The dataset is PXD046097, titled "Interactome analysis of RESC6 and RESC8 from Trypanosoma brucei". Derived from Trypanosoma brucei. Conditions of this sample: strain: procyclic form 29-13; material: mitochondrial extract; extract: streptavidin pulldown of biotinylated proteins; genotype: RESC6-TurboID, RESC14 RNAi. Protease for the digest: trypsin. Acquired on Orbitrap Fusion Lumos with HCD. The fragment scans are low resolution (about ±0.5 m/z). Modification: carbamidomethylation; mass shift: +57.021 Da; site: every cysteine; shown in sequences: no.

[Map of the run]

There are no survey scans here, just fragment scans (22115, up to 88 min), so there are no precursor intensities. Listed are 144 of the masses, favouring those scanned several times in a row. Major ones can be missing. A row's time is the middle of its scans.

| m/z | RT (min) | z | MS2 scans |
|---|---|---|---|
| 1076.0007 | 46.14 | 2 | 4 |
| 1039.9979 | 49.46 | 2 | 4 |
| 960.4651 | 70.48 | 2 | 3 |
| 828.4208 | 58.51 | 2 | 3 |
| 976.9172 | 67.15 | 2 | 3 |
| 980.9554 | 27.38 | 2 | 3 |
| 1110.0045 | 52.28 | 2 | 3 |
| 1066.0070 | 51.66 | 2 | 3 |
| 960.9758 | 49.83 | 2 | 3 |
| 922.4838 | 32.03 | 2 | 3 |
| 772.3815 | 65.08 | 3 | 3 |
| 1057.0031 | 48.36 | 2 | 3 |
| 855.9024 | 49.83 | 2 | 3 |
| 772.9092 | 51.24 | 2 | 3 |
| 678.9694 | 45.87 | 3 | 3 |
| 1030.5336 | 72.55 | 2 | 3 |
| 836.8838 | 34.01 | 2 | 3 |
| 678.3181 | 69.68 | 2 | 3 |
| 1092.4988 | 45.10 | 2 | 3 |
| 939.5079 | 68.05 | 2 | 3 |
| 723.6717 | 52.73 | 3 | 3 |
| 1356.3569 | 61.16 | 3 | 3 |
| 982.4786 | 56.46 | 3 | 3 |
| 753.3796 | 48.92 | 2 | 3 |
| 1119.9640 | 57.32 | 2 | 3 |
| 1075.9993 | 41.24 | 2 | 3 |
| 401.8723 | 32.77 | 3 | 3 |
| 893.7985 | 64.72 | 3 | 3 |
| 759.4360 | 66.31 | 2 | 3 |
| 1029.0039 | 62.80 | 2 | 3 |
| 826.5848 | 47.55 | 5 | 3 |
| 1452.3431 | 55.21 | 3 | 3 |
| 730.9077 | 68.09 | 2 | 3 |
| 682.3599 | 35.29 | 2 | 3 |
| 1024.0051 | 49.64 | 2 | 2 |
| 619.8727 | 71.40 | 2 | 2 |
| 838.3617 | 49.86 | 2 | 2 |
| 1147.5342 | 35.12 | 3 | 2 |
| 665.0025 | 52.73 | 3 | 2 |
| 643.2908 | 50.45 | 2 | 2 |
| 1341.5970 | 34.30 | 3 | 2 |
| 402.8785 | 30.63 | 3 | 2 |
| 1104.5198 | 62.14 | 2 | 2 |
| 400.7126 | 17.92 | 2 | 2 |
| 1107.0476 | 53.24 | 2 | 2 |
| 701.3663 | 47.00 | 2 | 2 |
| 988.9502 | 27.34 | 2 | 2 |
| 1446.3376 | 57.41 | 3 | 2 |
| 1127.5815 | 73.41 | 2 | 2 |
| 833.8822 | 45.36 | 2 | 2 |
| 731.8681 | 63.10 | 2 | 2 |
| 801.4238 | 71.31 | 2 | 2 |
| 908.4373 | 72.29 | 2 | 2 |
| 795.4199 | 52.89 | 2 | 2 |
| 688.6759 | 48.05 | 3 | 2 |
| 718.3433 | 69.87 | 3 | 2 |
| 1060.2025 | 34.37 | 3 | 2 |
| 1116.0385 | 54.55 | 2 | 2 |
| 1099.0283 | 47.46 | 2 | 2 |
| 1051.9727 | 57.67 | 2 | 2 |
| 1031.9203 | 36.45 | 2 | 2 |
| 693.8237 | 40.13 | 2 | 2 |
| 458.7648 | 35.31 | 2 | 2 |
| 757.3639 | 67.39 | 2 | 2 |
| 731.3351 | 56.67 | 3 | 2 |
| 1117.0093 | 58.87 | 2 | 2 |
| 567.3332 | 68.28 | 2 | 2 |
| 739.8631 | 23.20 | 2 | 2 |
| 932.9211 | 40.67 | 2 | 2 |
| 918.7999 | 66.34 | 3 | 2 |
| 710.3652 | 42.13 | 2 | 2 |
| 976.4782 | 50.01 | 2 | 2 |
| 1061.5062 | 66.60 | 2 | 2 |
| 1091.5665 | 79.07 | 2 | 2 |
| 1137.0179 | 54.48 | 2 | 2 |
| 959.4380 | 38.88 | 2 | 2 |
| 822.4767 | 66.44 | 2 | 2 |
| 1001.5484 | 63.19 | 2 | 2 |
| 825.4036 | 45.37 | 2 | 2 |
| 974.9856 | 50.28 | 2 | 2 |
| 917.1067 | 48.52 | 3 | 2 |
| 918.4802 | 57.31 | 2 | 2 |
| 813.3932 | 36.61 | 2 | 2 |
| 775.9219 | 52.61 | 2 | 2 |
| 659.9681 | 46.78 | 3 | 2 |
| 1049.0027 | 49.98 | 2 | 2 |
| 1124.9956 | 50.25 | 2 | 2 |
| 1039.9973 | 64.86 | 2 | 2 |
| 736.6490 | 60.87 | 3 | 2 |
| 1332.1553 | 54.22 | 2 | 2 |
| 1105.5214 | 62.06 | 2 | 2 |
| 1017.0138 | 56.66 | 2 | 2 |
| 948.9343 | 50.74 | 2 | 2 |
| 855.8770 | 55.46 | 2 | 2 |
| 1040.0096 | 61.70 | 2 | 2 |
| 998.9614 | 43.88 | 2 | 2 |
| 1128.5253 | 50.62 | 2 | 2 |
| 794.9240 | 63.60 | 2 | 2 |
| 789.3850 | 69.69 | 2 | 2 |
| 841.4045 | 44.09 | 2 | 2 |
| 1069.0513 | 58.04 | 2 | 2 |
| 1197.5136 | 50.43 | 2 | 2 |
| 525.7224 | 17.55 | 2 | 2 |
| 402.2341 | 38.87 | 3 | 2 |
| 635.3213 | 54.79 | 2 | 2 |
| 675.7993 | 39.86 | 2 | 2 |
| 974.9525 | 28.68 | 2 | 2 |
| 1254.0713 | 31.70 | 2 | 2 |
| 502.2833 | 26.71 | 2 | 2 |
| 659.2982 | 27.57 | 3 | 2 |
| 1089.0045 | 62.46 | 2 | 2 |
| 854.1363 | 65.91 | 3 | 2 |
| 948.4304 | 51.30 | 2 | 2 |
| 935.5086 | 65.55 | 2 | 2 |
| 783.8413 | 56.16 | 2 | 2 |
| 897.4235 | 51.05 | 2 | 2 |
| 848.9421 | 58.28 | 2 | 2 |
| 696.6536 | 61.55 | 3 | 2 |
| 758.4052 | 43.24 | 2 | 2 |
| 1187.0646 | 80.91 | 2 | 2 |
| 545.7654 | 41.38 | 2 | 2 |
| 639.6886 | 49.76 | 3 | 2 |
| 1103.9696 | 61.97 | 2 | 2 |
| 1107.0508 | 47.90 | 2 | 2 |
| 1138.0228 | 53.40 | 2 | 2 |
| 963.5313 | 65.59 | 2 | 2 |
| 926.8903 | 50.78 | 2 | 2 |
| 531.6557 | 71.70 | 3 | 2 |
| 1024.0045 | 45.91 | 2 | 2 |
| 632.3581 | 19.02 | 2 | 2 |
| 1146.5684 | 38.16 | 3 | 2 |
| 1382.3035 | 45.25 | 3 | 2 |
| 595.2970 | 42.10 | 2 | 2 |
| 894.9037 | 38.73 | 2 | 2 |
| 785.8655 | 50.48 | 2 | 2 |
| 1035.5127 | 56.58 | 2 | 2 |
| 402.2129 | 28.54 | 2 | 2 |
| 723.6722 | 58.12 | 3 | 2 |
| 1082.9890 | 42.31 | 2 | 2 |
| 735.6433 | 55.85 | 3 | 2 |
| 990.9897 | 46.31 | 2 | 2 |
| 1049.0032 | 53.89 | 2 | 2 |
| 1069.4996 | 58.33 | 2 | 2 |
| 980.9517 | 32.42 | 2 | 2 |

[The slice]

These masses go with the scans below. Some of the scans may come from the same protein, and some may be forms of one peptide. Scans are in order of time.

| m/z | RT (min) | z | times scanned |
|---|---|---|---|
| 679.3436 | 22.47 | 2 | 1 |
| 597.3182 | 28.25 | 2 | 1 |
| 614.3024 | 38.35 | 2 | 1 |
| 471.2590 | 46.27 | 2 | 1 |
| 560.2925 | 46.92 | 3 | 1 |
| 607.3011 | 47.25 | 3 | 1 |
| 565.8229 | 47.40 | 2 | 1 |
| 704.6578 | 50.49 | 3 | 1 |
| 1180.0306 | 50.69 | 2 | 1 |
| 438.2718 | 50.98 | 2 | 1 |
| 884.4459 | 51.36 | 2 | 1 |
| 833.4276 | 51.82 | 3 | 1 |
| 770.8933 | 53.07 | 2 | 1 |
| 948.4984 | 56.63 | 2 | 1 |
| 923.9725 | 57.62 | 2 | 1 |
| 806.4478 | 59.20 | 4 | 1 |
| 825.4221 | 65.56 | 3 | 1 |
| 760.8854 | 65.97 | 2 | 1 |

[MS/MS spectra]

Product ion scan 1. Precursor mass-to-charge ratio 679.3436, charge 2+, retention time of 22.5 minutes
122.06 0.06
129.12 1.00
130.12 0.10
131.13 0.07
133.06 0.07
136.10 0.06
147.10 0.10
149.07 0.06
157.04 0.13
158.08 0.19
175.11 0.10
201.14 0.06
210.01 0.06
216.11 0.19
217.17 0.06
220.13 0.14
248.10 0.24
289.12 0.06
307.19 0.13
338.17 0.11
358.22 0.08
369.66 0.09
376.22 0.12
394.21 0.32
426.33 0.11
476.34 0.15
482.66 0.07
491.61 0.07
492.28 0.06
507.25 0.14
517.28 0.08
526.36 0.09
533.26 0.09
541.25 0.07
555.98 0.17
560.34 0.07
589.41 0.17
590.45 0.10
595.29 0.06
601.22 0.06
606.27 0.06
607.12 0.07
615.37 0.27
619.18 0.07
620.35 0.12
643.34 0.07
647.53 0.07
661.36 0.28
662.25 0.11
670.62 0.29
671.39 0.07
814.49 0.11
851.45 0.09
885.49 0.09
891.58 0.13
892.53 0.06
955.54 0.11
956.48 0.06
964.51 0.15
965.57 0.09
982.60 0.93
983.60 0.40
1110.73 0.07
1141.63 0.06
What each peak is: 147.10 -> y1, 307.19 -> y2, 394.21 -> y3, 507.25 -> y4, 620.35 -> y5, 814.49 -> y7, 885.49 -> y8, 982.60 -> y9, 1110.73 -> y10, 555.98 -> y10^2, 248.10 -> b2, 376.22 -> b3, 601.22 -> b6, 369.66 -> b7^2, 851.45 -> b8, 426.33 -> b8^2, 964.51 -> b9, 606.27 -> b11^2, 129.12 -> y1-H2O, 289.12 -> y2-H2O, 358.22 -> b3-H2O, 133.06 -> a1, 220.13 -> a2, 526.36 -> b5-H2O or b10^2, 670.62 -> precursor-H2O^2, 965.57 -> b9 isotope, 983.60 -> y9 isotope
Best match: CSKPAGHLISCK
Certainty: 99%

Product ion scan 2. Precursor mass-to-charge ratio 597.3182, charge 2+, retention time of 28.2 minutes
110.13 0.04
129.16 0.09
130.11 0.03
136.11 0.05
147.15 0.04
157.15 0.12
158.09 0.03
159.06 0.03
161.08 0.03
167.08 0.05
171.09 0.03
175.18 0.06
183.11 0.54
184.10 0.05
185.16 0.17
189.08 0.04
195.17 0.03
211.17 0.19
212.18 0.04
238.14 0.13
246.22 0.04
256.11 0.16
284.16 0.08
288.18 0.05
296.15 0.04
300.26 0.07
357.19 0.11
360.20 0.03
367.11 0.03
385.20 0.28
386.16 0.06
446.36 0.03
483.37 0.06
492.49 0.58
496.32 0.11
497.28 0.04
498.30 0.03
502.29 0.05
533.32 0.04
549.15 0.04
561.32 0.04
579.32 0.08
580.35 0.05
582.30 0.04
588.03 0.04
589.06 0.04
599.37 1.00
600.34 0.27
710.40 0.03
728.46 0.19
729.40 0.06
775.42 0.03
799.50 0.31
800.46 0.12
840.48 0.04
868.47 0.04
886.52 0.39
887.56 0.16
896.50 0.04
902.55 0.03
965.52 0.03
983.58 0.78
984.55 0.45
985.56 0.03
What each peak is: 175.18 -> y1, 246.22 -> y2, 360.20 -> y3, 502.29 -> y5, 599.37 -> y6, 300.26 -> y6^2, 728.46 -> y7, 799.50 -> y8, 886.52 -> y9, 983.58 -> y10, 492.49 -> y10^2, 211.17 -> b2, 157.15 -> y1-H2O, 582.30 -> y6-NH3, 710.40 -> y7-H2O, 868.47 -> y9-H2O, 965.52 -> y10-H2O, 183.11 -> a2, 600.34 -> y6 isotope, 729.40 -> y7 isotope, 800.46 -> y8 isotope, 887.56 -> y9 isotope, 984.55 -> y10 isotope
Best match: PLPSAEPAANAR
Certainty: 99%

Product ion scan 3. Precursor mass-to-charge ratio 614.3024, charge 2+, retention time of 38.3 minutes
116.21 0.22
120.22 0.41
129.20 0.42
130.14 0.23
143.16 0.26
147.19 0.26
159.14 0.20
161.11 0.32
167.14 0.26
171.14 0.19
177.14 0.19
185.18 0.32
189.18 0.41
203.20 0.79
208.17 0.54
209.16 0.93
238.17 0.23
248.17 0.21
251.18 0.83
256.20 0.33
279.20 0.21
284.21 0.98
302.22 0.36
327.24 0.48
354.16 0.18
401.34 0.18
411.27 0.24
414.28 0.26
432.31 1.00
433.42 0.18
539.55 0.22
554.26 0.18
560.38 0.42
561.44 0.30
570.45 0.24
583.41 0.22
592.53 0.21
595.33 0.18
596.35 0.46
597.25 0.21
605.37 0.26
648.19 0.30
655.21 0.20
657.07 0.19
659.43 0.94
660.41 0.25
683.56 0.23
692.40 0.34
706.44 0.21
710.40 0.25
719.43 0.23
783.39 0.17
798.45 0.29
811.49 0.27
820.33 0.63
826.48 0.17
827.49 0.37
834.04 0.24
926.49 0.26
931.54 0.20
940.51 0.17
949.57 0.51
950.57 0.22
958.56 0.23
What each peak is: none made
Best match: none found

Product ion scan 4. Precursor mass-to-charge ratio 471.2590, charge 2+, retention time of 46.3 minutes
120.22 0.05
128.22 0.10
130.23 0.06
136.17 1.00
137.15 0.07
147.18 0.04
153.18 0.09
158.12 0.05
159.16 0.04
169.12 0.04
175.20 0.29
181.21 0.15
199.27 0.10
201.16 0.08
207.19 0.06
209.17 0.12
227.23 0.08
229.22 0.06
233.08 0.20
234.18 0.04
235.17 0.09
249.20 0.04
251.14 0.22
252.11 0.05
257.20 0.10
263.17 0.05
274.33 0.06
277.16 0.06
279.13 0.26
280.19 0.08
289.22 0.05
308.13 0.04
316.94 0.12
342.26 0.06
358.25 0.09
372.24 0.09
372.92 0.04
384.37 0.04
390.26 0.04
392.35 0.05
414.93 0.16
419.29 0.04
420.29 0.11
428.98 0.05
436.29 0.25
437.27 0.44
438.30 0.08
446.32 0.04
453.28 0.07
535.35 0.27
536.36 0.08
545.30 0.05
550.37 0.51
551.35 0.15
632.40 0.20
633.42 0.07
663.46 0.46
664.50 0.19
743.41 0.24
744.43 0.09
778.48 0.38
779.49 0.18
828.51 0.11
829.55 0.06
What each peak is: 175.20 -> y1, 274.33 -> y2, 437.27 -> y3, 550.37 -> y4, 663.46 -> y5, 778.48 -> y6, 279.13 -> b2, 392.35 -> b3, 158.12 -> y1-NH3, 257.20 -> y2-NH3, 419.29 -> y3-H2O, 420.29 -> y3-NH3, 251.14 -> a2, 438.30 -> y3 isotope, 551.35 -> y4 isotope, 664.50 -> y5 isotope, 779.49 -> y6 isotope
Best match: YDIIYVR
Certainty: 99%

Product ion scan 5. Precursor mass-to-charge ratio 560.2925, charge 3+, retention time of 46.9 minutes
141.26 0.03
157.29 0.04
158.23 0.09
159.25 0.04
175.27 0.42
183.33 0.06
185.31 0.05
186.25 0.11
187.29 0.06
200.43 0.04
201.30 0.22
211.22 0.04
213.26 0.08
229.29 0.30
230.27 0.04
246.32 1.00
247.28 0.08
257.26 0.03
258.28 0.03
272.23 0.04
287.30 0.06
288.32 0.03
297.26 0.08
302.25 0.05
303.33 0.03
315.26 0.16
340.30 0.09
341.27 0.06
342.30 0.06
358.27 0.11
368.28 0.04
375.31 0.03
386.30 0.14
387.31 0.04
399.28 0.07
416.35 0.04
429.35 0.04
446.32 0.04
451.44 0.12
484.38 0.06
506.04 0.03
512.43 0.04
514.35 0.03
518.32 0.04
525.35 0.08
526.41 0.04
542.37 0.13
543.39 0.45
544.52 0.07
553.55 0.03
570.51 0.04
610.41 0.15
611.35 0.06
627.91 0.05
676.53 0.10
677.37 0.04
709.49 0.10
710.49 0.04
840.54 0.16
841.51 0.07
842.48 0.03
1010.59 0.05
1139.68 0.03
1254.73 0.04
What each peak is: 175.27 -> y1, 416.35 -> y3, 553.55 -> y4, 610.41 -> y5, 709.49 -> y6, 840.54 -> y7, 1010.59 -> y9, 506.04 -> y9^2, 1139.68 -> y10, 570.51 -> y10^2, 1254.73 -> y11, 627.91 -> y11^2, 676.53 -> y12^2, 451.44 -> y12^3, 229.29 -> b2, 157.29 -> y1-H2O, 158.23 -> y1-NH3, 399.28 -> y3-NH3, 211.22 -> b2-H2O, 201.30 -> a2, 611.35 -> y5 isotope, 710.49 -> y6 isotope, 841.51 -> y7 isotope
Best match: EVVPDEGIMVGHLQR
Certainty: 99%

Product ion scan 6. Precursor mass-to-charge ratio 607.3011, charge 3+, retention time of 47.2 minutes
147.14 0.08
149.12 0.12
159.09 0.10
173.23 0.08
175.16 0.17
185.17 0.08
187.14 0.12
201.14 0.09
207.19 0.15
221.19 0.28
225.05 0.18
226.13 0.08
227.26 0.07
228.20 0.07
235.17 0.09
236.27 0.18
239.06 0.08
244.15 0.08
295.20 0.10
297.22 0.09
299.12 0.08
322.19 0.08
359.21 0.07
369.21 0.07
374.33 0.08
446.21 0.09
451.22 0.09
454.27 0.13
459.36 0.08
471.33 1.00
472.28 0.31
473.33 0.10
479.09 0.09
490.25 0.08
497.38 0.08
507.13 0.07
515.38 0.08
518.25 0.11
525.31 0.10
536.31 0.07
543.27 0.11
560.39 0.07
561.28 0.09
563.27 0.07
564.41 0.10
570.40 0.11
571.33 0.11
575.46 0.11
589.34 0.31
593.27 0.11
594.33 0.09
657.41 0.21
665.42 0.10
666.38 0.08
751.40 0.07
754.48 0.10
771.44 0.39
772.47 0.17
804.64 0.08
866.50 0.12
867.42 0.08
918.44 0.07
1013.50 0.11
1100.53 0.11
What each peak is: 175.16 -> y1, 374.33 -> y3, 471.33 -> y4, 236.27 -> y4^2, 570.40 -> y5, 657.41 -> y6, 771.44 -> y7, 235.17 -> b2, 593.27 -> b5, 525.31 -> b9^2, 454.27 -> y4-NH3, 866.50 -> y8-H2O, 918.44 -> b8-H2O, 207.19 -> a2, 472.28 -> y4 isotope, 772.47 -> y7 isotope, 867.42 -> y8-H2O isotope
Best match: FSQDDIETLNSVPQAR
Certainty: 99%

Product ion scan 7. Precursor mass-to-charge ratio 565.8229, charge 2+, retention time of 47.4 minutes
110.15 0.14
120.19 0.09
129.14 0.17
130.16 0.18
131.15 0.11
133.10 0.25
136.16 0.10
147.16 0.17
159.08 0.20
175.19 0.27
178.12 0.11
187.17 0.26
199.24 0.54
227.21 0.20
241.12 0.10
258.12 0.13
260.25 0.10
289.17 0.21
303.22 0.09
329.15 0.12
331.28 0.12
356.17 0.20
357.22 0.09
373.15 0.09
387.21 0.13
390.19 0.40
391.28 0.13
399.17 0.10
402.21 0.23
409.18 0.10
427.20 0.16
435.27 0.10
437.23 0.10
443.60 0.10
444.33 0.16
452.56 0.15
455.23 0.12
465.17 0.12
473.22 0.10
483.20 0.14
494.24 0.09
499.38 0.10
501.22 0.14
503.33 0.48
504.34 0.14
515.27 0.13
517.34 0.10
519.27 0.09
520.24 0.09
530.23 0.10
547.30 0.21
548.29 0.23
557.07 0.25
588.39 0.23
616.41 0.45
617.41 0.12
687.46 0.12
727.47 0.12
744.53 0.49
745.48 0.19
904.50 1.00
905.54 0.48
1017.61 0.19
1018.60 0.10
What each peak is: 175.19 -> y1, 303.22 -> y2, 390.19 -> y3, 503.33 -> y4, 616.41 -> y5, 744.53 -> y6, 904.50 -> y7, 1017.61 -> y8, 227.21 -> b2, 387.21 -> b3, 515.27 -> b4, 727.47 -> y6-NH3, 199.24 -> a2, 557.07 -> precursor-H2O^2, 391.28 -> y3 isotope, 504.34 -> y4 isotope, 617.41 -> y5 isotope, 745.48 -> y6 isotope, 905.54 -> y7 isotope, 1018.60 -> y8 isotope
Best match: ILCQLLSQR
Certainty: 99%

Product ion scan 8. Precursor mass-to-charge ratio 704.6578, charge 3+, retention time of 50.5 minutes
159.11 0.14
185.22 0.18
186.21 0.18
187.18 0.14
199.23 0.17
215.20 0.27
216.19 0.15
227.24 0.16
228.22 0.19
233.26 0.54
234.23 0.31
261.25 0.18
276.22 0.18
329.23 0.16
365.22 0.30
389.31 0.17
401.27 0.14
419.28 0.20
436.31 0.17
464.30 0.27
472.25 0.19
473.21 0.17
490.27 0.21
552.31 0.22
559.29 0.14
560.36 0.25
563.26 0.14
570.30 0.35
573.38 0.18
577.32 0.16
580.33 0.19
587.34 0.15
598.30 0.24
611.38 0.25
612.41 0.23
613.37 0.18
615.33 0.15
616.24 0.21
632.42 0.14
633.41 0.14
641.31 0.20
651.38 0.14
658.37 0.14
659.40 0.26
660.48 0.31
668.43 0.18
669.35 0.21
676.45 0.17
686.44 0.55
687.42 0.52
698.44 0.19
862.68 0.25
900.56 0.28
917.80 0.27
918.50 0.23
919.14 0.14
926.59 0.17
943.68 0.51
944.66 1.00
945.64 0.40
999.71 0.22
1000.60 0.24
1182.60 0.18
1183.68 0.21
What each peak is: 464.30 -> y4, 611.38 -> y5, 563.26 -> y10^2, 1182.60 -> y11, 660.48 -> y12^2, 862.68 -> y15^2, 926.59 -> y16^2, 261.25 -> b2, 389.31 -> b3, 615.33 -> b5-H2O, 233.26 -> a2, 616.24 -> b10^2 or b5-NH3
Best match: IFQLMCHGEDGNVFTESK
Certainty: 99%

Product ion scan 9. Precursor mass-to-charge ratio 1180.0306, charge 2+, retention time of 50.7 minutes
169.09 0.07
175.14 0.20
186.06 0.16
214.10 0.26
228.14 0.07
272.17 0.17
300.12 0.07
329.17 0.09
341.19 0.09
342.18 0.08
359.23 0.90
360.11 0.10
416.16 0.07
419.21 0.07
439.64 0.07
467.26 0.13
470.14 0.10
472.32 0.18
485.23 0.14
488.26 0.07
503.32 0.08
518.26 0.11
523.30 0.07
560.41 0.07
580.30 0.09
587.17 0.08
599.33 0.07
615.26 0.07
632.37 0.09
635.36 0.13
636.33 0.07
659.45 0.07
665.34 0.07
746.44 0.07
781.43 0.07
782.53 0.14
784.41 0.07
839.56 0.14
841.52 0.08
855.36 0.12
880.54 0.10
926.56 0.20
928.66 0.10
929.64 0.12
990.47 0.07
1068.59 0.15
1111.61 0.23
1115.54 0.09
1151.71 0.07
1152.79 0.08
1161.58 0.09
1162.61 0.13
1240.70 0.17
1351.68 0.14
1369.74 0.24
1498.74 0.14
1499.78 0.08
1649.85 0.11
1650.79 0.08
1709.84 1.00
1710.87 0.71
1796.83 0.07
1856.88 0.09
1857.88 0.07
What each peak is: 175.14 -> y1, 359.23 -> y3, 472.32 -> y4, 635.36 -> y5, 782.53 -> y6, 839.56 -> y7, 926.56 -> y8, 1111.61 -> y10, 1240.70 -> y11, 1369.74 -> y12, 1498.74 -> y13, 1709.84 -> y15, 855.36 -> y15^2, 1856.88 -> y16, 214.10 -> b2, 329.17 -> b3, 416.16 -> b4, 503.32 -> b5, 990.47 -> b9, 341.19 -> y3-H2O, 1351.68 -> y12-H2O, 485.23 -> b5-H2O, 632.37 -> b6-H2O, 186.06 -> a2, 360.11 -> y3 isotope, 636.33 -> y5 isotope, 1499.78 -> y13 isotope, 1710.87 -> y15 isotope, 1857.88 -> y16 isotope
Best match: NVDSSFPNEEEGQSGFYIPSR
Certainty: 99%

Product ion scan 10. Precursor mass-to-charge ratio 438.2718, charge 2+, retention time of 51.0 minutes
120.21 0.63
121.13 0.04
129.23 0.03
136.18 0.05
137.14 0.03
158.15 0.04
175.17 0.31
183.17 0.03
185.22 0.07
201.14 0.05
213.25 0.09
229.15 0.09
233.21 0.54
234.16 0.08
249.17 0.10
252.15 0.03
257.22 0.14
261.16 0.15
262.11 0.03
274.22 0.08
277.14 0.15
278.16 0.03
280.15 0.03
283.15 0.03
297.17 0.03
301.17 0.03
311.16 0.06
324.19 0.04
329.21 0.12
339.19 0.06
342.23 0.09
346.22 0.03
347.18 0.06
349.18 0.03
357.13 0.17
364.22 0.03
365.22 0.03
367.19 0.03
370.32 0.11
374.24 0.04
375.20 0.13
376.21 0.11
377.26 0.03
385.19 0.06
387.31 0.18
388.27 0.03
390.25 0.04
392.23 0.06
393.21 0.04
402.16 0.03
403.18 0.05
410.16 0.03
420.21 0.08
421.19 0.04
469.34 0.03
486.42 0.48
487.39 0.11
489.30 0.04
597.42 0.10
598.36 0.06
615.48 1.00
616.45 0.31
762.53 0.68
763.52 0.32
What each peak is: 175.17 -> y1, 274.22 -> y2, 387.31 -> y3, 486.42 -> y4, 615.48 -> y5, 762.53 -> y6, 261.16 -> b2, 390.25 -> b3, 489.30 -> b4, 158.15 -> y1-NH3, 257.22 -> y2-NH3, 370.32 -> y3-NH3, 469.34 -> y4-NH3, 597.42 -> y5-H2O, 233.21 -> a2, 120.21 -> imm. F, 388.27 -> y3 isotope, 487.39 -> y4 isotope, 616.45 -> y5 isotope, 763.52 -> y6 isotope
Best match: IFEVLVR
Certainty: 99%

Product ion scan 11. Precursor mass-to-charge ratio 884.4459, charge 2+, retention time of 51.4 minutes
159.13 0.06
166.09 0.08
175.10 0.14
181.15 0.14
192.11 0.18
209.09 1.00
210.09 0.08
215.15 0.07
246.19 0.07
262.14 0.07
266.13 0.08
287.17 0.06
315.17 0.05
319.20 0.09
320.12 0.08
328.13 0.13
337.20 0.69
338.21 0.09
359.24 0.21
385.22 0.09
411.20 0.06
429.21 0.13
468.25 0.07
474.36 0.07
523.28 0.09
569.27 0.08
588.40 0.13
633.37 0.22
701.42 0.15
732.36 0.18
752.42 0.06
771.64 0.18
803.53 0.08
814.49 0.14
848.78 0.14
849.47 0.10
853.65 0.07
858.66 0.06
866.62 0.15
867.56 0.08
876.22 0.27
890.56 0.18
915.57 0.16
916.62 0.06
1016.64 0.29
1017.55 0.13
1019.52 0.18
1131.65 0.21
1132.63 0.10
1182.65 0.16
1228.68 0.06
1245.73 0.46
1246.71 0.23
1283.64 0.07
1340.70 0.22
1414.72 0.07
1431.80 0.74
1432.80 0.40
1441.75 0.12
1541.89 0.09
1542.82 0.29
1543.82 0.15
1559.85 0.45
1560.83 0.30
What each peak is: 175.10 -> y1, 246.19 -> y2, 359.24 -> y3, 474.36 -> y4, 588.40 -> y5, 701.42 -> y6, 814.49 -> y7, 915.57 -> y8, 1016.64 -> y9, 1131.65 -> y10, 1245.73 -> y11, 1431.80 -> y12, 1559.85 -> y13, 209.09 -> b2, 337.20 -> b3, 523.28 -> b4, 752.42 -> b6, 1228.68 -> y11-NH3, 1414.72 -> y12-NH3, 1541.89 -> y13-H2O, 1542.82 -> y13-NH3, 771.64 -> y13-H2O^2, 192.11 -> b2-NH3, 319.20 -> b3-H2O, 181.15 -> a2, 159.13 -> imm. W, 916.62 -> y8 isotope, 1017.55 -> y9 isotope, 1132.63 -> y10 isotope, 1246.71 -> y11 isotope, 1432.80 -> y12 isotope, 1543.82 -> y13-NH3 isotope, 1560.83 -> y13 isotope
Best match: AHQWNDTTLLNDIAR
Certainty: 99%

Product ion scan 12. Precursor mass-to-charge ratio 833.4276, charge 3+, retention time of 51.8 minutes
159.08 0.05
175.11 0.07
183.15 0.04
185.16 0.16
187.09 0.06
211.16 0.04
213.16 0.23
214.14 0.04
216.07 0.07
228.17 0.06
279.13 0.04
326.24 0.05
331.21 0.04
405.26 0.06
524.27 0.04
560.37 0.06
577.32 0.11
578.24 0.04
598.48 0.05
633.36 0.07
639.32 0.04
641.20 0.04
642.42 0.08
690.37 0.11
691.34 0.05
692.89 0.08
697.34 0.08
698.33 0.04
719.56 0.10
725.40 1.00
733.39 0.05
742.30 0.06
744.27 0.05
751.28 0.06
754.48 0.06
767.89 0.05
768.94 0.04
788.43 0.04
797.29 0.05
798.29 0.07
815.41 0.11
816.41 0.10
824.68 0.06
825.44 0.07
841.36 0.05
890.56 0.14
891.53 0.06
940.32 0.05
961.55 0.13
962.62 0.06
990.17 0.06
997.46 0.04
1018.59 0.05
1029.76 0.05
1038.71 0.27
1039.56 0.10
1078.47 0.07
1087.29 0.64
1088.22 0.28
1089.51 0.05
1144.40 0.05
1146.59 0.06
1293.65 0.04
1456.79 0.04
What each peak is: 175.11 -> y1, 405.26 -> y3, 577.32 -> y5, 690.37 -> y6, 890.56 -> y8, 961.55 -> y9, 767.89 -> y14^2, 825.44 -> y15^2, 692.89 -> y19^3, 1087.29 -> y20^2, 725.40 -> y20^3, 213.16 -> b2, 326.24 -> b3, 185.16 -> a2, 1038.71 -> y19^2 or b20-H2O^2, 578.24 -> y5 isotope, 691.34 -> y6 isotope, 891.53 -> y8 isotope, 962.62 -> y9 isotope
Best match: VLLPPTLDDDENSKASLIGDTER
Certainty: 99%

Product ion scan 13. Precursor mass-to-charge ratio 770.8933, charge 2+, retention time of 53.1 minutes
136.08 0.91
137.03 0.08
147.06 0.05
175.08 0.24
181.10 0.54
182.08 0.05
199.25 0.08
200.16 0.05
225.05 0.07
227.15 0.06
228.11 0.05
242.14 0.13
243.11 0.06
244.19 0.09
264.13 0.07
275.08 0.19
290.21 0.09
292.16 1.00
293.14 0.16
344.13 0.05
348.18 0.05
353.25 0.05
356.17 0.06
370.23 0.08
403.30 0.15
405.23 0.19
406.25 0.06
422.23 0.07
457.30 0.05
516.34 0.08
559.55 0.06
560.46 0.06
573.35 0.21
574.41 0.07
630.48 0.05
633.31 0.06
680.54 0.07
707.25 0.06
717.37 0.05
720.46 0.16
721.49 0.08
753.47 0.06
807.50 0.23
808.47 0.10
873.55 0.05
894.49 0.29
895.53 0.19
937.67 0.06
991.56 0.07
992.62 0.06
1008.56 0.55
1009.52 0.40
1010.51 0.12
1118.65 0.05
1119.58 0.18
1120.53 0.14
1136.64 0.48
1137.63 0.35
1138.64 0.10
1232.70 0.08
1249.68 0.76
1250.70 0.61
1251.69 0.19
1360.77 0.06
What each peak is: 175.08 -> y1, 290.21 -> y2, 403.30 -> y3, 516.34 -> y4, 573.35 -> y5, 720.46 -> y6, 807.50 -> y7, 894.49 -> y8, 1008.56 -> y9, 1136.64 -> y10, 1249.68 -> y11, 292.16 -> b2, 405.23 -> b3, 1251.69 -> b11, 991.56 -> y9-NH3, 1118.65 -> y10-H2O, 1119.58 -> y10-NH3, 1232.70 -> y11-NH3, 1360.77 -> y12-NH3, 680.54 -> y12-H2O^2, 275.08 -> b2-NH3, 717.37 -> b6-NH3, 264.13 -> a2, 406.25 -> b3 isotope, 574.41 -> y5 isotope, 721.49 -> y6 isotope, 808.47 -> y7 isotope, 895.53 -> y8 isotope, 1009.52 -> y9 isotope, 1137.63 -> y10 isotope, 1250.70 -> y11 isotope
Best match: YQLQNSSFGLLDR
Certainty: 99%

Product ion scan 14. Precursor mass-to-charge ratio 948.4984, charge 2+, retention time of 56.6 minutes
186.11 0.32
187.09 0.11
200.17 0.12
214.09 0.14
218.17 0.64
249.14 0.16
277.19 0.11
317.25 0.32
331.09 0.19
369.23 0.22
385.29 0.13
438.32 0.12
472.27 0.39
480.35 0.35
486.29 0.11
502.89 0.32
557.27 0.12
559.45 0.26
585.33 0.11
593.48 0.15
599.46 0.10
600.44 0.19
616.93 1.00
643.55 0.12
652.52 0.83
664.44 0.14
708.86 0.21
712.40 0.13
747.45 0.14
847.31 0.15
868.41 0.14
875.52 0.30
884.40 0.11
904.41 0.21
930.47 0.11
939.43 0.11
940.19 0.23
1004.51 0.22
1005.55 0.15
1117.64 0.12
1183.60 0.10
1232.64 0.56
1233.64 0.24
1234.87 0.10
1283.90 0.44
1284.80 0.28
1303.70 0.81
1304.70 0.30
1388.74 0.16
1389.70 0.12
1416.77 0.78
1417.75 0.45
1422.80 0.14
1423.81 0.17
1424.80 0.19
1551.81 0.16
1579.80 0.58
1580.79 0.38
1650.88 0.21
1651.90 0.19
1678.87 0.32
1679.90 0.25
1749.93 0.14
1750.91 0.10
What each peak is: 218.17 -> y2, 317.25 -> y3, 480.35 -> y4, 593.48 -> y5, 664.44 -> y6, 1424.80 -> y12, 472.27 -> b4, 600.44 -> b5, 747.45 -> b6, 875.52 -> b7, 1004.51 -> b8, 502.89 -> b8^2, 1117.64 -> b9, 559.45 -> b9^2, 1232.64 -> b10, 616.93 -> b10^2, 1303.70 -> b11, 652.52 -> b11^2, 1416.77 -> b12, 708.86 -> b12^2, 1579.80 -> b13, 1678.87 -> b14, 1749.93 -> b15, 200.17 -> y2-H2O, 1388.74 -> a12, 1551.81 -> a13, 1650.88 -> a14, 939.43 -> precursor-H2O^2, 1005.55 -> b8 isotope, 1233.64 -> b10 isotope, 1304.70 -> b11 isotope, 1417.75 -> b12 isotope, 1580.79 -> b13 isotope, 1679.90 -> b14 isotope, 1750.91 -> b15 isotope
Best match: RLSDQFQELDALYVAK
Certainty: 99%

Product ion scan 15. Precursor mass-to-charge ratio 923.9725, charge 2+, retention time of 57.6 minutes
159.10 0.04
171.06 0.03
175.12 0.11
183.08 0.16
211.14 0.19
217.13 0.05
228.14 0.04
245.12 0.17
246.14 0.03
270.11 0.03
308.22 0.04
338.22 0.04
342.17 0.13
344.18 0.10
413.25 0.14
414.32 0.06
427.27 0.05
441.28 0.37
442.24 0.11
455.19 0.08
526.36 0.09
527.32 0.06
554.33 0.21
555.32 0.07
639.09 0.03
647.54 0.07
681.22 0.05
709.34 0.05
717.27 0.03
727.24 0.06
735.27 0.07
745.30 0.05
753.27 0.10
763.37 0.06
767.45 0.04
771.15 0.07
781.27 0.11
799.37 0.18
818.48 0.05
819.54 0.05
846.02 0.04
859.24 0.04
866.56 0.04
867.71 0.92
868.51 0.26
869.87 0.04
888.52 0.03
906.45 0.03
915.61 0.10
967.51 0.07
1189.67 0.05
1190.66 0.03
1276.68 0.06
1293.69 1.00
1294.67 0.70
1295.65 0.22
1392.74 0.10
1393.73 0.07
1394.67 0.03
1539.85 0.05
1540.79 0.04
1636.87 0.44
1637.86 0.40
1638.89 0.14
What each peak is: 175.12 -> y1, 767.45 -> y6, 866.56 -> y7, 967.51 -> y8, 1293.69 -> y11, 647.54 -> y11^2, 1392.74 -> y12, 1636.87 -> y14, 867.71 -> y15^2, 211.14 -> b2, 308.22 -> b3, 455.19 -> b4, 554.33 -> b5, 1276.68 -> y11-NH3, 183.08 -> a2, 427.27 -> a4, 526.36 -> a5, 555.32 -> b5 isotope, 1294.67 -> y11 isotope, 1393.73 -> y12 isotope, 1637.86 -> y14 isotope
Best match: IPPFVPTQTVFNSEDR
Certainty: 99%

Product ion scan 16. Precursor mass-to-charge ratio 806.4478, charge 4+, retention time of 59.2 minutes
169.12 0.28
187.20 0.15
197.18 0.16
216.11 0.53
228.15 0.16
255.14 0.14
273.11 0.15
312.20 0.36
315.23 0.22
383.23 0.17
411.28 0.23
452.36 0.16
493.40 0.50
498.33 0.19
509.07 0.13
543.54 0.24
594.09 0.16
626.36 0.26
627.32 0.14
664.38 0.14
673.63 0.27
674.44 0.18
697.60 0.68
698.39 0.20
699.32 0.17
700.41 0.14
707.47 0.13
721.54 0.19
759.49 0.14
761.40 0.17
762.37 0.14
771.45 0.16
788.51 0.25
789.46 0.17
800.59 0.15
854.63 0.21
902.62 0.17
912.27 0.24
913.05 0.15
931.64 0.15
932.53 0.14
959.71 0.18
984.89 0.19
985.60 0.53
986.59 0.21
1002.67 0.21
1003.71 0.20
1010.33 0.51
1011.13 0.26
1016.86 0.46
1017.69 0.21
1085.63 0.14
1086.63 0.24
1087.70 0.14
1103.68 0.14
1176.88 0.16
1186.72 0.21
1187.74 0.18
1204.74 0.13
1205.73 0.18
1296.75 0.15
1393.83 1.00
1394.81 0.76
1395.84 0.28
What each peak is: 759.49 -> y6, 985.60 -> y8, 493.40 -> y8^2, 1086.63 -> y9, 1296.75 -> y11, 1393.83 -> y12, 697.60 -> y12^2, 854.63 -> y15^2, 912.27 -> y16^2, 1010.33 -> y18^2, 216.11 -> b2, 315.23 -> b3, 664.38 -> b6, 721.54 -> b7, 931.64 -> b9, 1002.67 -> b10, 1103.68 -> b11, 1204.74 -> b12, 411.28 -> b4-NH3, 800.59 -> b8-H2O, 1085.63 -> b11-H2O, 1186.72 -> b12-H2O, 986.59 -> y8 isotope, 1087.70 -> y9 isotope, 1394.81 -> y12 isotope
Best match: TNVLVHGPLATTPVDVSKPPITPEEIEQLK
Certainty: 99%

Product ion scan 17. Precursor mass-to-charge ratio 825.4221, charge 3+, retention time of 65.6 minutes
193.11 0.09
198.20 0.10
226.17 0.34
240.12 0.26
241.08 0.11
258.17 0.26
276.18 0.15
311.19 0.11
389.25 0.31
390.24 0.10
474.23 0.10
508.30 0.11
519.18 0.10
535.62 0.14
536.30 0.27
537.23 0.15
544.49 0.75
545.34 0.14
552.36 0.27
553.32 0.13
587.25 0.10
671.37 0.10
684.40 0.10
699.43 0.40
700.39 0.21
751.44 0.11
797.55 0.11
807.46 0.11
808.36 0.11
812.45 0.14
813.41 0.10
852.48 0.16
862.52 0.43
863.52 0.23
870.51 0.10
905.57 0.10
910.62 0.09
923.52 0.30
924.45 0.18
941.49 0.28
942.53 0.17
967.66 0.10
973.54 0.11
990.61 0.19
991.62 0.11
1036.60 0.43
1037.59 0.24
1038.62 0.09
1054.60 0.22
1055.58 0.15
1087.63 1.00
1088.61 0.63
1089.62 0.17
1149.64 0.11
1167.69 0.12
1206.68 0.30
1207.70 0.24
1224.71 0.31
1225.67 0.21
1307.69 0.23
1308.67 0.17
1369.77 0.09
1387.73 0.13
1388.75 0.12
What each peak is: 276.18 -> y2, 389.25 -> y3, 552.36 -> y4, 699.43 -> y5, 862.52 -> y6, 990.61 -> y7, 1087.63 -> y8, 544.49 -> y8^2, 1307.69 -> y10, 258.17 -> b2, 870.51 -> b8, 941.49 -> b9, 1054.60 -> b10, 1167.69 -> b11, 1224.71 -> b12, 1387.73 -> b13, 973.54 -> y7-NH3, 240.12 -> b2-H2O, 751.44 -> b7-H2O, 852.48 -> b8-H2O, 923.52 -> b9-H2O, 1036.60 -> b10-H2O, 1149.64 -> b11-H2O, 1206.68 -> b12-H2O, 1369.77 -> b13-H2O, 390.24 -> y3 isotope, 553.32 -> y4 isotope, 700.39 -> y5 isotope, 863.52 -> y6 isotope, 942.53 -> b9 isotope, 991.62 -> y7 isotope, 1037.59 -> b10-H2O isotope, 1055.58 -> b10 isotope, 1088.61 -> y8 isotope, 1207.70 -> b12-H2O isotope, 1225.67 -> b12 isotope, 1308.67 -> y10 isotope, 1388.75 -> b13 isotope
Best match: EQFGGLHTALLGYPQYFYIEK
Certainty: 99%

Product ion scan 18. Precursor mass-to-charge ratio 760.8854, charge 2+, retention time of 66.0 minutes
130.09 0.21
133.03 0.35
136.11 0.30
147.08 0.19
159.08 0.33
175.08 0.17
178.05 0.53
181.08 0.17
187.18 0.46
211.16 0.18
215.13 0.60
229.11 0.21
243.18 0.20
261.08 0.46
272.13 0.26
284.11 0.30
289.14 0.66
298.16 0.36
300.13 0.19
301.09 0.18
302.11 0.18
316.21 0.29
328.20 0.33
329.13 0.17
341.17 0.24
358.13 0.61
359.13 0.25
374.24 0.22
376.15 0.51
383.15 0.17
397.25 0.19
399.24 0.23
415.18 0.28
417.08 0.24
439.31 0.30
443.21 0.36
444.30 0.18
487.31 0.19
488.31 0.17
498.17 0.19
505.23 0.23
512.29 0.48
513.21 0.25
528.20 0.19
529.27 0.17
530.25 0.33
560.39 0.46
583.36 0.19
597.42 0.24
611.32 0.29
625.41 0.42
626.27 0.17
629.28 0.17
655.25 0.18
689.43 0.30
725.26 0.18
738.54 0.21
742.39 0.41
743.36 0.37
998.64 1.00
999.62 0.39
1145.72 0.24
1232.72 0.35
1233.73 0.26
What each peak is: 147.08 -> y1, 374.24 -> y3, 560.39 -> y4, 689.43 -> y5, 998.64 -> y8, 1145.72 -> y9, 1232.72 -> y10, 289.14 -> b2, 376.15 -> b3, 130.09 -> y1-NH3, 243.18 -> y2-H2O, 272.13 -> b2-NH3, 358.13 -> b3-H2O, 505.23 -> b4-H2O, 133.03 -> a1, 261.08 -> a2 or y2, 159.08 -> imm. W, 999.62 -> y8 isotope, 1233.73 -> y10 isotope
Best match: CQSFPLVEWINK
Certainty: 99%

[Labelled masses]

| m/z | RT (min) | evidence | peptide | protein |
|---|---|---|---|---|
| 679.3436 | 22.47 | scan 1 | CSKPAGHLISCK | Uncharacterized protein (Q584C9) |
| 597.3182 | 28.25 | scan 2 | PLPSAEPAANAR | Uncharacterized protein (Q584C9) |
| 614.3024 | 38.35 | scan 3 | unknown | - |
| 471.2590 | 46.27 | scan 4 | YDIIYVR | Uncharacterized protein (Q584C9) |
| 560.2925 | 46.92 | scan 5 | EVVPDEGIMVGHLQR | Uncharacterized protein (Q584C9) |
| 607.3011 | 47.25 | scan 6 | FSQDDIETLNSVPQAR | Uncharacterized protein (Q584C9) |
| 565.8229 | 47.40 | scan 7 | ILCQLLSQR | Uncharacterized protein (Q584C9) |
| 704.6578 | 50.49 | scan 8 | IFQLMCHGEDGNVFTESK | Uncharacterized protein (Q584C9) |
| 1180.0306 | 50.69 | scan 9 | NVDSSFPNEEEGQSGFYIPSR | Uncharacterized protein (Q584C9) |
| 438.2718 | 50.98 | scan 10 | IFEVLVR | Uncharacterized protein (Q584C9) |
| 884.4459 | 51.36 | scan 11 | AHQWNDTTLLNDIAR | Uncharacterized protein (Q584C9) |
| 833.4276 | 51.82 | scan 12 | VLLPPTLDDDENSKASLIGDTER | Uncharacterized protein (Q584C9) |
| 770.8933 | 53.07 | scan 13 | YQLQNSSFGLLDR | Uncharacterized protein (Q584C9) |
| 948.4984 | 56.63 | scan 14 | RLSDQFQELDALYVAK | Uncharacterized protein (Q584C9) |
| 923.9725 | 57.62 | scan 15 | IPPFVPTQTVFNSEDR | Uncharacterized protein (Q584C9) |
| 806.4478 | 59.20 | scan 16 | TNVLVHGPLATTPVDVSKPPITPEEIEQLK | Uncharacterized protein (Q584C9) |
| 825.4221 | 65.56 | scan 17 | EQFGGLHTALLGYPQYFYIEK | Uncharacterized protein (Q584C9) |
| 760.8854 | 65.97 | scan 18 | CQSFPLVEWINK | Uncharacterized protein (Q584C9) |

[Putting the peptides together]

- Scans 1, 2, 4, 5, 6, 7, 8, 9, 10, 11, 12, 13, 14, 15, 16, 17 and 18: 17 peptides of Uncharacterized protein (Tb04.1H19.1160, Q584C9). These scans cover residues 59-82, 114-126, 184-225, 255-270, 381-392, 402-408, 429-456, 467-484, 641-668, 785-823, 941-955 and 967-987 of its 1006 residues.